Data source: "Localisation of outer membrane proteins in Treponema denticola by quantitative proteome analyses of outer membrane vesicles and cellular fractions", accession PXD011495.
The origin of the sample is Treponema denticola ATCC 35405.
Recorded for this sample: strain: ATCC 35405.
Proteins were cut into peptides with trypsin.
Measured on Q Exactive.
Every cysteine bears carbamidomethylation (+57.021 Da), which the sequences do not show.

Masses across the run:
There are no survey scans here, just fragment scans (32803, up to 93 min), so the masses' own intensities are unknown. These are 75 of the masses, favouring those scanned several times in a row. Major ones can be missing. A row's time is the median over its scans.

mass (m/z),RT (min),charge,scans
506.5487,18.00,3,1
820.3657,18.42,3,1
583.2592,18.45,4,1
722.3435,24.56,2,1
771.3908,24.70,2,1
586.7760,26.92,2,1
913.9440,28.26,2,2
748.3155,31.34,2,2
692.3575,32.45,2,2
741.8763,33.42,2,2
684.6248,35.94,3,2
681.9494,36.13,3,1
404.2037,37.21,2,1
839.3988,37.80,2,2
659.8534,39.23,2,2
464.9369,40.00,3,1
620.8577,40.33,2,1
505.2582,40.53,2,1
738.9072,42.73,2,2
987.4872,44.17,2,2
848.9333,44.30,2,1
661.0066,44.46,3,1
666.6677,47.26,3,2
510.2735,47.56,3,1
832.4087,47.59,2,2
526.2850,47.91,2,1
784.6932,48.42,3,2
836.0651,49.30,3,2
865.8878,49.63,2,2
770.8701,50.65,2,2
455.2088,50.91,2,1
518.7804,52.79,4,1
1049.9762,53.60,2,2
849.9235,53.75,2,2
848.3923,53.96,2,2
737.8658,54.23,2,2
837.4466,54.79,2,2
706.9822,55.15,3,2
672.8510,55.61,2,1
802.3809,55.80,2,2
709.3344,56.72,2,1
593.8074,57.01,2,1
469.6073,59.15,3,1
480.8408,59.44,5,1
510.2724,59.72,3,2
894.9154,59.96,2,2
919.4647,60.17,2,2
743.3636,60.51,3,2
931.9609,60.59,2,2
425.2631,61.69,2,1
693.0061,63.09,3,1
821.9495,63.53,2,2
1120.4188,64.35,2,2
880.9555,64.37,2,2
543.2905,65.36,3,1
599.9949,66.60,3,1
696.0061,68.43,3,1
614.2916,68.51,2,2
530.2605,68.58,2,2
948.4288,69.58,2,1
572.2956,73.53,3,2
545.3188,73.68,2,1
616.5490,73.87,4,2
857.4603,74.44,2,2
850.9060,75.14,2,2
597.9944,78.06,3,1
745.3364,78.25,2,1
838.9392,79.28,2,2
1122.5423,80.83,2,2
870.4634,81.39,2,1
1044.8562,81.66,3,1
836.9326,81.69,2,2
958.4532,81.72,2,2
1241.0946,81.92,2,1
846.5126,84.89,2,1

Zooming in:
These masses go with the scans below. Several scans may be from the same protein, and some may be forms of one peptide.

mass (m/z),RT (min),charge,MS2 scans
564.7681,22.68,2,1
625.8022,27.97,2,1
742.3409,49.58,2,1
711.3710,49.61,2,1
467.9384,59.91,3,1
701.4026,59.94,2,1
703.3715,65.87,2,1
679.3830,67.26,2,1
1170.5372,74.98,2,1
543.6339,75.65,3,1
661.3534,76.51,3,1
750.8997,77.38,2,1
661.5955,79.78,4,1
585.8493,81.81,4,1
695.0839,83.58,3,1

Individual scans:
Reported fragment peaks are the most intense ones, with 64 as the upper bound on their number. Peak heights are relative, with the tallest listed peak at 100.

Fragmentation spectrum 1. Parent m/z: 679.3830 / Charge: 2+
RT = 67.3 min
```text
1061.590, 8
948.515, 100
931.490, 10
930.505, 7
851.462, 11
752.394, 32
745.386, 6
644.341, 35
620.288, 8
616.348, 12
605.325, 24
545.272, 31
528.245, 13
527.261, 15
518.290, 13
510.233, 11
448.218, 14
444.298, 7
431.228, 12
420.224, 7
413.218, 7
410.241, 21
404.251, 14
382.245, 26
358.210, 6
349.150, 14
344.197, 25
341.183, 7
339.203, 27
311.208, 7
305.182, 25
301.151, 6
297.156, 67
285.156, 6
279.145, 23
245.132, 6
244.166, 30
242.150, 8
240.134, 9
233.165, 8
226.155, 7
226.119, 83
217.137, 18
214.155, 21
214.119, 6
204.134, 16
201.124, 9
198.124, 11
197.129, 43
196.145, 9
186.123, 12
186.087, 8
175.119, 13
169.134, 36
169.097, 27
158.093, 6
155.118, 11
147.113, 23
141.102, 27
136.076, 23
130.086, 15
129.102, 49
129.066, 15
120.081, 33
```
Annotated peaks: y1 +K at 147.113; y2 +G at 204.134; y3 +T at 305.182; y4 +V at 404.251; y5 +N at 518.290; y6 +S at 605.325; y7 +F at 752.394; y8 +V at 851.462; y9 +P at 948.515; y10 +I at 1061.590; b2 +AP at 169.097; b3 +Q at 297.156; b4 +I at 410.241; y1-H2O at 129.102; y1-NH3 at 130.086; y2-H2O at 186.123; y9-H2O at 930.505; y9-NH3 at 931.490; b3-H2O at 279.145; a2 at 141.102; a4 at 382.245; internal-SNV at 301.151; internal-PQI at 339.203; internal-PVF at 344.197; internal-FSN at 349.150; internal-PVFS at 431.228; internal-VFSN at 448.218; internal-PVFSN at 545.272; internal-PVFSNV at 644.341; F immonium at 120.081
Likeliest peptide: APQIPVFSNVTGK
Assignment confidence: probable
Protein: Malonyl CoA-acyl carrier protein transacylase (TDE_0601, Q73Q43)

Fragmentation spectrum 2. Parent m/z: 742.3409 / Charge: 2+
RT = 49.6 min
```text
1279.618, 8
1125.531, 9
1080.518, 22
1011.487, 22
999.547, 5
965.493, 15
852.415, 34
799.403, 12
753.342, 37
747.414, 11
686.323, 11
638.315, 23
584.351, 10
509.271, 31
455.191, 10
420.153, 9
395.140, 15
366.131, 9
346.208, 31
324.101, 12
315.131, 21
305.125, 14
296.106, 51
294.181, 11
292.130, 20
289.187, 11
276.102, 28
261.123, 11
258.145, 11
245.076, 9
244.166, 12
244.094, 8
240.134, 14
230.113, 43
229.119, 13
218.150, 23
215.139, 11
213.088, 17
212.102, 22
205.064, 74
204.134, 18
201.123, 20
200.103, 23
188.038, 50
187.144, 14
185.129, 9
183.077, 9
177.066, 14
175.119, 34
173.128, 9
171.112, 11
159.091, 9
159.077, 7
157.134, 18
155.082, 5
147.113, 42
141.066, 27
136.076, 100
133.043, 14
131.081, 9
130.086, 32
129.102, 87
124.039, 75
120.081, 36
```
Annotated peaks: y1 +K at 147.113; y2 +A at 218.150; y3 +A at 289.187; y4 +G at 346.208; y5 +Y at 509.271; y6 +E at 638.315; y7 +D at 753.342; y8 +V at 852.415; y9 +I at 965.493; y10 +D at 1080.518; y12 +AQ at 1279.618; b2 +GM(ox) at 205.064; b3 +A at 276.102; y1-H2O at 129.102; y1-NH3 at 130.086; y2-NH3 at 201.123; b2-CH4SO at 141.066; b3-CH4SO at 212.102; b5-CH4SO at 455.191; internal-GAA at 200.103; internal-YGA at 292.130; internal-AQD at 315.131; Y immonium at 136.076
Likeliest peptide: GM(ox)AQDIVDEYGAAK
Assignment confidence: confident
Protein: Malonyl CoA-acyl carrier protein transacylase (TDE_0601, Q73Q43)

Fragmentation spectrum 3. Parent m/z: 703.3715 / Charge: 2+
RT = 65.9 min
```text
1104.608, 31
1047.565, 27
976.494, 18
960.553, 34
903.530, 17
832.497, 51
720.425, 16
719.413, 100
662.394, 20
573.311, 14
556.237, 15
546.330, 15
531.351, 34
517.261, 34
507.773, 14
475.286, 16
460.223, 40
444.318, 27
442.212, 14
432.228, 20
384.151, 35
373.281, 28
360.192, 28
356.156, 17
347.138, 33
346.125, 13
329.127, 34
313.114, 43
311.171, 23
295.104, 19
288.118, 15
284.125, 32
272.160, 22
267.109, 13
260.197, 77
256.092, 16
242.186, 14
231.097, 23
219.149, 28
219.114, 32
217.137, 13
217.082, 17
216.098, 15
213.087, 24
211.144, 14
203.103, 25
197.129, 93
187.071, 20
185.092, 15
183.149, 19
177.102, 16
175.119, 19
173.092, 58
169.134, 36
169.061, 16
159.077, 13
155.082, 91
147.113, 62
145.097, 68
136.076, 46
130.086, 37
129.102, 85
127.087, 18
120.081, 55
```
Annotated peaks: y1 +K at 147.113; y2 +L at 260.197; y3 +I at 373.281; y4 +A at 444.318; y5 +S at 531.351; y6 +M at 662.394; y7 +G at 719.413; y8 +L at 832.497; y9 +A at 903.530; y10 +G at 960.553; y12 +GS at 1104.608; b2 +AT at 173.092; y1-H2O at 129.102; y1-NH3 at 130.086; y2-H2O at 242.186; b2-H2O at 155.082; b3-H2O at 284.125; b7-H2O at 556.237; a2 at 145.097; internal-SGA at 216.098; internal-SAI at 272.160; internal-TEG at 288.118; internal-GMSA at 347.138
Likeliest peptide: ATEGSGALGMSAILK
Assignment confidence: confident
Protein: Malonyl CoA-acyl carrier protein transacylase (TDE_0601, Q73Q43)

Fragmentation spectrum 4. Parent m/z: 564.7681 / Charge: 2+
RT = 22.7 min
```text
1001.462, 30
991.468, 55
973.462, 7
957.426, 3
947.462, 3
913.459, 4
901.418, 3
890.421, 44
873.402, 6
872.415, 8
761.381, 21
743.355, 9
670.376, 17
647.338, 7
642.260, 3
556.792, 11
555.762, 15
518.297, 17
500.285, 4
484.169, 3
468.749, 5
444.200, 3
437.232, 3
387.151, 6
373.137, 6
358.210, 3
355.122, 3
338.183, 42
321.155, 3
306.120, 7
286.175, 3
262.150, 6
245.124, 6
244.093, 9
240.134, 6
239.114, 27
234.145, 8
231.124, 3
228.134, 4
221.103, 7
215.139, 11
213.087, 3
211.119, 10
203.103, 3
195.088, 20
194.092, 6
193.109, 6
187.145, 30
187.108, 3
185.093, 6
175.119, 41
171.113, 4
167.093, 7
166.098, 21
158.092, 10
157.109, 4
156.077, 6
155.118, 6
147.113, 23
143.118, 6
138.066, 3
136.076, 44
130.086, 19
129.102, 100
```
Annotated peaks: y1 +R at 175.119; y2 +S at 262.150; y4 +E(me)L at 518.297; y5 +E at 647.338; y6 +N at 761.381; y7 +E at 890.421; y8 +T at 991.468; b2 +HT at 239.114; b5 2+ +ENE at 306.120; y1-H2O at 157.109; y1-NH3 at 158.092; y2-NH3 at 245.124; y3-NH3 at 358.210; y4-H2O at 500.285; y7-H2O at 872.415; y7-NH3 at 873.402; y8-H2O at 973.462; b2-H2O at 221.103; a2 at 211.119; prec-H2O 2+ at 555.762; internal-ENE at 373.137; internal-NEE(me) at 387.151
Likeliest peptide: HTENEE(me)LSR
Assignment confidence: probable
Protein: Malonyl CoA-acyl carrier protein transacylase (TDE_0601, Q73Q43)

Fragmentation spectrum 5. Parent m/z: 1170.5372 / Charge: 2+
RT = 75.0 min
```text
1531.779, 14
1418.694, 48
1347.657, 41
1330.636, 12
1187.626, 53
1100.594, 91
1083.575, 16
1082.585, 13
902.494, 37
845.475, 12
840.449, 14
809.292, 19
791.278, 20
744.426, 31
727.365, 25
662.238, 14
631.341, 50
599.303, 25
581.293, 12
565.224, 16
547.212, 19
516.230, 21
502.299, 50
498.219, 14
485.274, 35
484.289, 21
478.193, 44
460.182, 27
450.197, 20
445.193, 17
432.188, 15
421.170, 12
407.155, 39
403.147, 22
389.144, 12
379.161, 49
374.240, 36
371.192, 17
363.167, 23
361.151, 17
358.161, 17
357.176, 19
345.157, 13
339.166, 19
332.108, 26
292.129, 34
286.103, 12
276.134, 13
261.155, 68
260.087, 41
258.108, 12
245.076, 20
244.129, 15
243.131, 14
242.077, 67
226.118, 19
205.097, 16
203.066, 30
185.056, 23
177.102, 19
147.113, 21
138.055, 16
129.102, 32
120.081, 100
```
Annotated peaks: y1 +K at 147.113; y2 +N at 261.155; y3 +L at 374.240; y4 +Q at 502.299; y5 +E at 631.341; y6 +L at 744.426; y7 +T at 845.475; y8 +G at 902.494; y10 +PT at 1100.594; y11 +S at 1187.626; y12 +C at 1347.657; y13 +A at 1418.694; y14 +L at 1531.779; b2 +DS at 203.066; b3 +G at 260.087; b4 +F at 407.155; b5 +A at 478.193; b6 +S at 565.224; b8 +DE at 809.292; y1-H2O at 129.102; y2-NH3 at 244.129; y4-H2O at 484.289; y4-NH3 at 485.274; y10-H2O at 1082.585; y10-NH3 at 1083.575; y12-NH3 at 1330.636; b2-H2O at 185.056; b3-H2O at 242.077; b4-H2O at 389.144; b5-H2O at 460.182; b6-H2O at 547.212; b7-H2O at 662.238; b8-H2O at 791.278; a4 at 379.161; a5 at 450.197; internal-GF-CO at 177.102; internal-GF at 205.097; internal-EL at 243.131; internal-DE at 245.076; internal-EQ at 258.108; internal-GFA at 276.134; internal-SGF at 292.129; internal-SDE at 332.108; internal-LAC at 345.157; internal-PTGT at 357.176; internal-DEL at 358.161; internal-SGFA at 363.167; internal-LEQ at 371.192; internal-ASDE at 403.147; internal-FASD at 421.170; internal-LACS at 432.188; internal-SDEL at 445.193; internal-PTGTLE at 599.303; F immonium at 120.081
Likeliest peptide: DSGFASDELACSPTGTLEQLNK
Assignment confidence: confident
Protein: Malonyl CoA-acyl carrier protein transacylase (TDE_0601, Q73Q43)

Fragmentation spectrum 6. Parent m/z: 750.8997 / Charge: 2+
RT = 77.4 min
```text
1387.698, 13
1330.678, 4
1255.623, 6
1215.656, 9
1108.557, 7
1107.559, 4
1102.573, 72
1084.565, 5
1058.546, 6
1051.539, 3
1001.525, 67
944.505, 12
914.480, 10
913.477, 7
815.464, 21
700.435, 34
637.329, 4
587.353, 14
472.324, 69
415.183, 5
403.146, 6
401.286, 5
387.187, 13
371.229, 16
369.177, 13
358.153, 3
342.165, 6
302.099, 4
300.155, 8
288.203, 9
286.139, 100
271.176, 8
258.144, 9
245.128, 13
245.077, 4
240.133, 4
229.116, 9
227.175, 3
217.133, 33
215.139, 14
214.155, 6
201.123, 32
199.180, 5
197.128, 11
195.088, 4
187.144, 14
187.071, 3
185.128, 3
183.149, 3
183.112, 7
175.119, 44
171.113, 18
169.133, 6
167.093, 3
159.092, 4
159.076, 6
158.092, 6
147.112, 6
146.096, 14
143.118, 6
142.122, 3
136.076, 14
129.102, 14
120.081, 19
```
Annotated peaks: y1 +R at 175.119; y2 +L at 288.203; y3 +L at 401.286; y4 +A at 472.324; y5 +D at 587.353; y6 +I at 700.435; y7 +D at 815.464; y8 +E at 944.505; y9 +G at 1001.525; y10 +T at 1102.573; y11 +I at 1215.656; y12 +D at 1330.678; y13 +G at 1387.698; b2 +IG at 171.113; b3 +D at 286.139; y1-NH3 at 158.092; y2-NH3 at 271.176; y10-H2O at 1084.565; a2 at 143.118; a3 at 258.144; internal-TG at 159.076; internal-AL at 185.128; internal-GE at 187.071; internal-IT-CO at 187.144; internal-IT-H2O at 197.128; internal-LL-CO at 199.180; internal-DI-CO at 201.123; internal-IT at 215.139; internal-LL at 227.175; internal-DI at 229.116; internal-ED at 245.077; internal-IDA at 300.155; internal-GED at 302.099; internal-GDIT at 387.187; internal-TGED at 403.146; internal-GEDI at 415.183
Likeliest peptide: IGDITGEDIDALLR
Assignment confidence: confident
Protein: Malonyl CoA-acyl carrier protein transacylase (TDE_0601, Q73Q43)

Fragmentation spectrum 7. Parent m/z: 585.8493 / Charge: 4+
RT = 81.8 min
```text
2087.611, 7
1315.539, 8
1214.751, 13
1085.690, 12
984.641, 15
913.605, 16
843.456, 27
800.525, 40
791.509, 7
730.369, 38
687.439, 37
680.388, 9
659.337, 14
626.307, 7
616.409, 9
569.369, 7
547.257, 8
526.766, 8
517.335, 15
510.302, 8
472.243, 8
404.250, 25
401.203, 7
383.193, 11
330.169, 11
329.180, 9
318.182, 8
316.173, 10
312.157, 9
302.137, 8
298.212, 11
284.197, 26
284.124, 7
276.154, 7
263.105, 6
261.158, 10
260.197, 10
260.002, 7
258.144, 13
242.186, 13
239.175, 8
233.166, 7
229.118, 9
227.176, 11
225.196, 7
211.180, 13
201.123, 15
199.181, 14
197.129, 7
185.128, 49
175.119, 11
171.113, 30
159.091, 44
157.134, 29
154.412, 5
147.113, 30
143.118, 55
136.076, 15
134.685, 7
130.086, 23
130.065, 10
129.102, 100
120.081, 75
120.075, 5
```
Annotated peaks: y1 +K at 147.113; y2 +E at 276.154; y3 +K at 404.250; y4 +L at 517.335; y5 +V at 616.409; y6 +A at 687.439; y7 +L at 800.525; y8 +I at 913.605; y9 +A at 984.641; y10 +T at 1085.690; y11 +E at 1214.751; b6 at 659.337; b6 2+ at 330.169; b7 +A at 730.369; b8 +I at 843.456; y1-H2O at 129.102; y1-NH3 at 130.086; y2-H2O at 258.144; internal-ETA-H2O at 284.124; internal-IAV at 284.197; internal-LAI at 298.212; internal-ETA at 302.137; internal-SQL at 329.180; internal-AVET at 401.203
Likeliest peptide: SDKSQLAIIAVETAILAVLKEK
Assignment confidence: confident
Protein: Malonyl CoA-acyl carrier protein transacylase (TDE_0601, Q73Q43)

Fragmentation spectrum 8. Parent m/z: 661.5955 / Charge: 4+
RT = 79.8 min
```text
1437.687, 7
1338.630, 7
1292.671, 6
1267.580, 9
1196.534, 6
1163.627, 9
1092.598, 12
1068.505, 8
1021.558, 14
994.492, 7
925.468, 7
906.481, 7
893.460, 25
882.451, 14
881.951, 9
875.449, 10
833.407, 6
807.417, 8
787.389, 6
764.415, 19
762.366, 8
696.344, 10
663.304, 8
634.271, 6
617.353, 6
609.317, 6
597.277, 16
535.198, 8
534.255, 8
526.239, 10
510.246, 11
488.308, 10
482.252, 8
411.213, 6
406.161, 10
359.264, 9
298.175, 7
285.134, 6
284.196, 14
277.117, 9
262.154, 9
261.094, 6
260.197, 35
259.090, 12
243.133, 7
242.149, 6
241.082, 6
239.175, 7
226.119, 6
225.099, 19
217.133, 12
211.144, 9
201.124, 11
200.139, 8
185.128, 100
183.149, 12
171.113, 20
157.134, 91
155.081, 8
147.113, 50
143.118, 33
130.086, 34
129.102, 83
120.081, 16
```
Annotated peaks: y1 +K at 147.113; y2 +L at 260.197; y3 +V at 359.264; y4 +E at 488.308; y5 +E at 617.353; y6 +F at 764.415; y7 +E at 893.460; y8 +K at 1021.558; y9 +A at 1092.598; y10 +A at 1163.627; y11 +E at 1292.671; y15 2+ at 881.951; y16 2+ +S at 925.468; b2 +LA at 185.128; b3 +V at 284.196; b17 2+ at 875.449; y1-H2O at 129.102; y1-NH3 at 130.086; a2 at 157.134; internal-AV-CO at 143.118; internal-GP at 155.081; internal-AV at 171.113; internal-PL-CO at 183.149; internal-AK at 200.139; internal-PL at 211.144; internal-HS at 225.099; internal-AGP at 226.119; internal-EE-H2O at 241.082; internal-AVA at 242.149; internal-EE at 259.090; internal-EF at 277.117; internal-FH at 285.134; internal-SPL at 298.175; internal-EFE at 406.161; internal-KEFE at 534.255; F immonium at 120.081; y15 2+ isotope at 882.451
Likeliest peptide: LAVAGPFHSPLMEEAAKEFEEVLK as its M+1 isotope
Assignment confidence: confident
Protein: Malonyl CoA-acyl carrier protein transacylase (TDE_0601, Q73Q43)

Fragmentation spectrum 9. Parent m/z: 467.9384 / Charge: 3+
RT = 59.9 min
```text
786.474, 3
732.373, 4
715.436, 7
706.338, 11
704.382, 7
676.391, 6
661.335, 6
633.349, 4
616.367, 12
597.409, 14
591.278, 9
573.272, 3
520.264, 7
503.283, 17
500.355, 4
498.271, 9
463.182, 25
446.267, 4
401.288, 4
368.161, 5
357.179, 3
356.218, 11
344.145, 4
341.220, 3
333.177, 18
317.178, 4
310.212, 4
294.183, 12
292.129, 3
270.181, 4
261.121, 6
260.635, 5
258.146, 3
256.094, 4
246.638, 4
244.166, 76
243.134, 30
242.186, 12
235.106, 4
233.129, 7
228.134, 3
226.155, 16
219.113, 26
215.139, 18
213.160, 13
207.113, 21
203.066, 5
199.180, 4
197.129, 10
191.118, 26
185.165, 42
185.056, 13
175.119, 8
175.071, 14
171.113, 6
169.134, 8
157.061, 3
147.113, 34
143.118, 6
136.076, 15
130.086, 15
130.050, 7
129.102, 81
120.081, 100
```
Annotated peaks: y1 +K at 147.113; y2 +P at 244.166; y6 at 706.338; b2 +VL at 213.160; y1-H2O at 129.102; y1-NH3 at 130.086; y2-H2O at 226.155; y5-H2O at 591.278; a2 at 185.165; internal-LEL at 356.218; internal-PYSD at 463.182; Y immonium at 136.076
Likeliest peptide: VLELLKPYSDPK
Assignment confidence: probable
Protein: Malonyl CoA-acyl carrier protein transacylase (TDE_0601, Q73Q43)
Probable co-eluting peptide: RHPELAVPVILR, 3+, precursor 467.29. Ions: y1 at 175.119; y3 at 401.288; y4 at 500.355; b4 at 520.264; y5 at 597.409; b5 at 633.349; b6 at 704.382

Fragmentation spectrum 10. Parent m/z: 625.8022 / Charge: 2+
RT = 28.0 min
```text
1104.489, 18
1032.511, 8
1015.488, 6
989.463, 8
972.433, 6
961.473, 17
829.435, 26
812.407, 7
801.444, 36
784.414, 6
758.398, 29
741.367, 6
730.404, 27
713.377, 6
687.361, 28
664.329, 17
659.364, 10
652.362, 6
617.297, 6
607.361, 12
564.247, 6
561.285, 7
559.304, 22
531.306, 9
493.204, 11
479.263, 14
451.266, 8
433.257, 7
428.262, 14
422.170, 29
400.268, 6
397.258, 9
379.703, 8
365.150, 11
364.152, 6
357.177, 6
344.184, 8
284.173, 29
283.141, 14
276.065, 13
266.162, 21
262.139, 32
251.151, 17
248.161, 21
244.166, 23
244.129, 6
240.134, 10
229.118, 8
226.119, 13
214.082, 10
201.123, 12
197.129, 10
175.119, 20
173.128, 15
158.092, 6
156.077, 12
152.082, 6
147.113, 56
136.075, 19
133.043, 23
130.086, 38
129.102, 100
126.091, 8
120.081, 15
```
Annotated peaks: y1 +K at 147.113; y2 +D at 262.139; y3 +C at 422.170; y4 +A at 493.204; y5 +A at 564.247; b4 at 428.262; b5 +M at 559.304; b6 +Q at 687.361; b6 2+ at 344.184; b7 +A at 758.398; b7 2+ at 379.703; b8 +A at 829.435; b9 +C at 989.463; b10 +D at 1104.489; y1-H2O at 129.102; y1-NH3 at 130.086; y2-H2O at 244.129; b7-NH3 at 741.367; b8-NH3 at 812.407; b9-NH3 at 972.433; a4 at 400.268; a5 at 531.306; a6 at 659.364; a7 at 730.404; a8 at 801.444; a9 at 961.473; C(cam) immonium at 133.043
Likeliest peptide: RGTIMQAACDK
Assignment confidence: confident
Protein: Malonyl CoA-acyl carrier protein transacylase (TDE_0601, Q73Q43)

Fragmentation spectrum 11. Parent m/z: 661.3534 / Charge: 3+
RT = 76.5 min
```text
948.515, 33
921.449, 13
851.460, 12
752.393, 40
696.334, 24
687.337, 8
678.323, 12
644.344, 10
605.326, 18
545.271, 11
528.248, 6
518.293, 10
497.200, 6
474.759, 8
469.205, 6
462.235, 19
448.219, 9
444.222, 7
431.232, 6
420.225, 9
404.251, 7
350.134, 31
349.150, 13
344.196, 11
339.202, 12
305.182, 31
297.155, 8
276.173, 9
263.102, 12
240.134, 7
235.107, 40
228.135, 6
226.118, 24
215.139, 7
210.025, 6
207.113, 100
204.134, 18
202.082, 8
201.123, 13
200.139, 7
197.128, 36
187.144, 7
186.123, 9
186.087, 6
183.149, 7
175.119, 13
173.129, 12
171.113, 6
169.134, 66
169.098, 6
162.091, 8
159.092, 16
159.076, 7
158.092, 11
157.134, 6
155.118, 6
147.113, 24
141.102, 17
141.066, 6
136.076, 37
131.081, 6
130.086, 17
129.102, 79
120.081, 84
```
Against scan 1, this peptide measures about 624.29 Da heavier. Recurring here: scan 1's y2, y3, y4, y5, y6, y7, y8 and y9. Shifted by that mass: scan 1's b3 to 921.449 (b8 here).
Annotated peaks: y1 +K at 147.113; y2 +G at 204.134; y3 +T at 305.182; y4 +V at 404.251; y5 +N at 518.293; y6 +S at 605.326; y7 +F at 752.393; y8 +V at 851.460; y9 +P at 948.515; y9 2+ at 474.759; b2 +SF at 235.107; b3 +D at 350.134; b4 +F at 497.200; b6 +KA at 696.334; b8 +PQ at 921.449; y1-H2O at 129.102; y1-NH3 at 130.086; y2-H2O at 186.123; b6-H2O at 678.323; a2 at 207.113; a4 at 469.205; internal-TG-CO at 131.081; internal-TG-H2O at 141.066; internal-AP-CO at 141.102; internal-TG at 159.076; internal-AP at 169.098; internal-PV-CO at 169.134; internal-VT-CO at 173.129; internal-PV at 197.128; internal-KA at 200.139; internal-VT at 201.123; internal-SN at 202.082; internal-PQ at 226.118; internal-FD at 263.102; internal-FK at 276.173; internal-APQ at 297.155; internal-PQI at 339.202; internal-PVF at 344.196; internal-FSN at 349.150; internal-PVFS at 431.232; internal-VFSN at 448.219; internal-DFKA at 462.235; internal-PVFSN at 545.271; internal-PVFSNV at 644.344; F immonium at 120.081
Likeliest peptide: SFDFKAPQIPVFSNVTGK
Assignment confidence: confident
Protein: Malonyl CoA-acyl carrier protein transacylase (TDE_0601, Q73Q43)

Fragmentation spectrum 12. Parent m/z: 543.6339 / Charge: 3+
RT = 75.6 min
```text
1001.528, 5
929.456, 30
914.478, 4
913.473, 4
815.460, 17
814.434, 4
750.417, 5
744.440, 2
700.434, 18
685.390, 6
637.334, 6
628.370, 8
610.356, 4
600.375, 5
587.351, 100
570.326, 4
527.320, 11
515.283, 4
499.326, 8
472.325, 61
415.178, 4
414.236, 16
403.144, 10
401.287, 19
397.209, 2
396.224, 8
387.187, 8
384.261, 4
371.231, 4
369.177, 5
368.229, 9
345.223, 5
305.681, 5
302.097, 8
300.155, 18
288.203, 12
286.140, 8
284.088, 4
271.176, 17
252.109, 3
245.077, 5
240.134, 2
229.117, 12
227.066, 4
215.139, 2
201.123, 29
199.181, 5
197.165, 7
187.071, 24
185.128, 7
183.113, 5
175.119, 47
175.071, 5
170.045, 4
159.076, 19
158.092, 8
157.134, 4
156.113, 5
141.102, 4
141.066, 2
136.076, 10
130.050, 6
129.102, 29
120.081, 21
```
Relative to scan 6, this peptide measures about 128.10 Da heavier. Recurring here: that scan's y1, y2, y3, y4, y5, y6, y7 and y9. Moved by the same mass: scan 6's b3 to 414.236 (b4 here).
Annotated peaks: y1 +R at 175.119; y2 +L at 288.203; y3 +L at 401.287; y4 +A at 472.325; y5 +D at 587.351; y6 +I at 700.434; y7 +D at 815.460; y9 +GE at 1001.528; b4 at 414.236; b5 +I at 527.320; b6 +T at 628.370; b7 +G at 685.390; b8 +E at 814.434; b9 +D at 929.456; y1-NH3 at 158.092; y2-NH3 at 271.176; y3-NH3 at 384.261; y5-NH3 at 570.326; b3-H2O 2+ at 141.102; b4-H2O at 396.224; b4-NH3 at 397.209; b6-H2O at 610.356; b6-H2O 2+ at 305.681; a5 at 499.326; a6 at 600.375; internal-TG-H2O at 141.066; internal-AL-CO at 157.134; internal-TG at 159.076; internal-AL at 185.128; internal-GE at 187.071; internal-DI-CO at 201.123; internal-IT at 215.139; internal-ED-H2O at 227.066; internal-DI at 229.117; internal-ED at 245.077; internal-GED-H2O at 284.088; internal-IGD at 286.140; internal-IDA at 300.155; internal-GED at 302.097; internal-GDIT at 387.187; internal-TGED at 403.144
Likeliest peptide: KIGDITGEDIDALLR
Assignment confidence: confident
Protein: Malonyl CoA-acyl carrier protein transacylase (TDE_0601, Q73Q43)
Probable co-eluting peptide: DSFLNHYIYEVAR, 3+, precursor 542.94. Ions: y3 at 345.223; y5 at 637.334; y6 at 750.417; y7 at 913.473

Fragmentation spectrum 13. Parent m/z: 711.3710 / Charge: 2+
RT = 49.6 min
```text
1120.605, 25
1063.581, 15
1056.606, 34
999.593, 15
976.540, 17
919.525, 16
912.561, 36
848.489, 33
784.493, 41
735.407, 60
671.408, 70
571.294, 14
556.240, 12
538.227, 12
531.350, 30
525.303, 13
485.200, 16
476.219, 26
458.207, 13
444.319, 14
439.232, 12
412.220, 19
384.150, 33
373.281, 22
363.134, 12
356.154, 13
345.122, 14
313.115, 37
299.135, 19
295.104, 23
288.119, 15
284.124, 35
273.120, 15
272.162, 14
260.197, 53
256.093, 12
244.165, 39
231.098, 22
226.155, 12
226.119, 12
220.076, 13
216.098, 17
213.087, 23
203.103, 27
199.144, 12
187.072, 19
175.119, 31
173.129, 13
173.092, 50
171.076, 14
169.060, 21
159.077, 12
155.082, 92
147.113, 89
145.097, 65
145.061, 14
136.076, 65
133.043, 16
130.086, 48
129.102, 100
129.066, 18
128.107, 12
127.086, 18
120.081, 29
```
Compared with scan 3, this peptide measures about 16.00 Da heavier. The peaks in common include that scan's b2, y1, y2, y3, y4 and y5. Moved by the same mass: that scan's y7 to 735.407, y8 to 848.489, y9 to 919.525, y10 to 976.540, y12 to 1120.605.
Annotated peaks: y1 +K at 147.113; y2 +L at 260.197; y3 +I at 373.281; y4 +A at 444.319; y5 +S at 531.350; y7 +GM(ox) at 735.407; y8 +L at 848.489; y9 +A at 919.525; y10 +G at 976.540; y11 +S at 1063.581; y12 +G at 1120.605; b2 +AT at 173.092; y1-H2O at 129.102; y1-NH3 at 130.086; y7-CH4SO at 671.408; y8-CH4SO at 784.493; y12-CH4SO at 1056.606; b2-H2O at 155.082; b3-H2O at 284.124; b6-H2O at 485.200; b7-H2O at 556.240; a2 at 145.097; internal-SGA at 216.098; internal-SAI at 272.162; internal-GSGA at 273.120; internal-TEG at 288.119; internal-GM(ox)SA at 363.134
Likeliest peptide: ATEGSGALGM(ox)SAILK
Assignment confidence: confident
Protein: Malonyl CoA-acyl carrier protein transacylase (TDE_0601, Q73Q43)

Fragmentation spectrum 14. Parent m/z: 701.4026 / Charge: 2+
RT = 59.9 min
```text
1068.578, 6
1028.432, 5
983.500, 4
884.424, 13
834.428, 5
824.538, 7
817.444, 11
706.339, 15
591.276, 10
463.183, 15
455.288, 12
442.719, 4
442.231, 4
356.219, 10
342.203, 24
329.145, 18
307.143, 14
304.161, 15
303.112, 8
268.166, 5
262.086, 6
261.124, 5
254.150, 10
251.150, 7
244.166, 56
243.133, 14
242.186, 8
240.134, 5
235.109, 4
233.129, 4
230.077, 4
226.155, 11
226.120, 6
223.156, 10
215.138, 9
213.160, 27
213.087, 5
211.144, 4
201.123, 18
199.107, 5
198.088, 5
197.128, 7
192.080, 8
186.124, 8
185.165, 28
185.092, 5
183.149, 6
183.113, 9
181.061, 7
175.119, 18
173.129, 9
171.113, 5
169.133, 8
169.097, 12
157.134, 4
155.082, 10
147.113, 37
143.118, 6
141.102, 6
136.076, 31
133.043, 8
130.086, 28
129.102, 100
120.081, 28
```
The same neutral mass as scan 9, in a different charge state and at about the same time. The peaks in common include scan 9's b2, y1, y2 and y6.
Annotated peaks: y1 +K at 147.113; y2 +P at 244.166; y6 at 706.339; y7 +K at 834.428; b2 +VL at 213.160; b3 +E at 342.203; b4 +L at 455.288; y1-H2O at 129.102; y1-NH3 at 130.086; y2-H2O at 226.155; y5-H2O at 591.276; a2 at 185.165; internal-LEL at 356.219; internal-PYSD at 463.183; Y immonium at 136.076
Likeliest peptide: VLELLKPYSDPK
Assignment confidence: confident
Protein: Malonyl CoA-acyl carrier protein transacylase (TDE_0601, Q73Q43)

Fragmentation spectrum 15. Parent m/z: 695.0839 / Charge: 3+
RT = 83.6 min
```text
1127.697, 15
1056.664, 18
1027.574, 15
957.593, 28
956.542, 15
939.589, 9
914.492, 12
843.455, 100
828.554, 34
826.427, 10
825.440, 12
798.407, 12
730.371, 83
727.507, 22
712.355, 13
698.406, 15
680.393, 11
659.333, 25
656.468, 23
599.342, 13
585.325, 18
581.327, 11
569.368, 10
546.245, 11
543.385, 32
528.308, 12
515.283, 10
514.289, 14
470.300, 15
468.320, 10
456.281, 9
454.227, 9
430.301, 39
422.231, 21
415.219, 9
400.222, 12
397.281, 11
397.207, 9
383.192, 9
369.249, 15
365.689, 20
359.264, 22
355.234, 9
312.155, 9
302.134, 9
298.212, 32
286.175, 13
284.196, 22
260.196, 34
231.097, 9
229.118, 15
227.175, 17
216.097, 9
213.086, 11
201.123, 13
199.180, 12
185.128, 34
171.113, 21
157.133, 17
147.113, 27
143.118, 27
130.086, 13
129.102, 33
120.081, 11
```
Relative to scan 7, this peptide measures about 257.14 Da lighter. Recurring here: scan 7's b6, b7, b8 and y1. Shifted by that mass: scan 7's y4 to 260.196 (y2 here), y5 to 359.264 (y3 here), y6 to 430.301 (y4 here), y7 to 543.385 (y5 here), y8 to 656.468 (y6 here).
Annotated peaks: y1 +K at 147.113; y2 +L at 260.196; y3 +V at 359.264; y4 +A at 430.301; y5 +L at 543.385; y6 +I at 656.468; y7 +A at 727.507; y8 +T at 828.554; y9 +E at 957.593; y10 +V at 1056.664; y11 +A at 1127.697; b5 at 546.245; b6 +L at 659.333; b7 +A at 730.371; b7 2+ at 365.689; b8 +I at 843.455; b8 2+ at 422.231; b9 +I at 956.542; b10 +A at 1027.574; b10 2+ at 514.289; y1-H2O at 129.102; y1-NH3 at 130.086; y9-H2O at 939.589; y9-H2O 2+ at 470.300; b7-H2O at 712.355; b8-H2O at 825.440; b8-NH3 at 826.427; internal-AV-CO at 143.118; internal-LA-CO at 157.133; internal-AV at 171.113; internal-LA at 185.128; internal-II-CO at 199.180; internal-VE-CO at 201.123; internal-ET-H2O at 213.086; internal-SQ at 216.097; internal-II at 227.175; internal-VE at 229.118; internal-ET at 231.097; internal-IAV at 284.196; internal-TAI at 286.175; internal-LAI at 298.212; internal-ETA at 302.134; internal-AIIA at 369.249; internal-IIAV at 397.281; internal-ETAI at 415.219
Likeliest peptide: SDKSQLAIIAVETAILAVLK
Assignment confidence: confident
Protein: Malonyl CoA-acyl carrier protein transacylase (TDE_0601, Q73Q43)

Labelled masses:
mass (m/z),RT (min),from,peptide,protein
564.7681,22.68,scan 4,HTENEE(me)LSR,Malonyl CoA-acyl carrier protein transacylase (Q73Q43)
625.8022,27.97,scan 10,RGTIMQAACDK,Malonyl CoA-acyl carrier protein transacylase (Q73Q43)
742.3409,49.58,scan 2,GM(ox)AQDIVDEYGAAK,Malonyl CoA-acyl carrier protein transacylase (Q73Q43)
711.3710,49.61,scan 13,ATEGSGALGM(ox)SAILK,Malonyl CoA-acyl carrier protein transacylase (Q73Q43)
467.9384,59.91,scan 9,VLELLKPYSDPK,Malonyl CoA-acyl carrier protein transacylase (Q73Q43)
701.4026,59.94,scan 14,VLELLKPYSDPK,Malonyl CoA-acyl carrier protein transacylase (Q73Q43)
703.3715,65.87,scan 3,ATEGSGALGMSAILK,Malonyl CoA-acyl carrier protein transacylase (Q73Q43)
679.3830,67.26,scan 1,APQIPVFSNVTGK,Malonyl CoA-acyl carrier protein transacylase (Q73Q43)
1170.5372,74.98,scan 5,DSGFASDELACSPTGTLEQLNK,Malonyl CoA-acyl carrier protein transacylase (Q73Q43)
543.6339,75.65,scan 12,KIGDITGEDIDALLR,Malonyl CoA-acyl carrier protein transacylase (Q73Q43)
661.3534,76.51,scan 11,SFDFKAPQIPVFSNVTGK,Malonyl CoA-acyl carrier protein transacylase (Q73Q43)
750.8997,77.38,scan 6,IGDITGEDIDALLR,Malonyl CoA-acyl carrier protein transacylase (Q73Q43)
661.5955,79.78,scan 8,LAVAGPFHSPLMEEAAKEFEEVLK as its M+1 isotope,Malonyl CoA-acyl carrier protein transacylase (Q73Q43)
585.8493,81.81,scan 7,SDKSQLAIIAVETAILAVLKEK,Malonyl CoA-acyl carrier protein transacylase (Q73Q43)
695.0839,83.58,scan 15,SDKSQLAIIAVETAILAVLK,Malonyl CoA-acyl carrier protein transacylase (Q73Q43)

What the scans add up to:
- Scans 1, 2, 3, 4, 5, 6, 7, 8, 9, 10, 11, 12, 13, 14 and 15: 13 peptides of Malonyl CoA-acyl carrier protein transacylase (TDE_0601, Q73Q43). These scans cover residues 17-30, 35-80, 116-126, 131-145, 151-162, 204-245 and 301-322 of its 325 residues.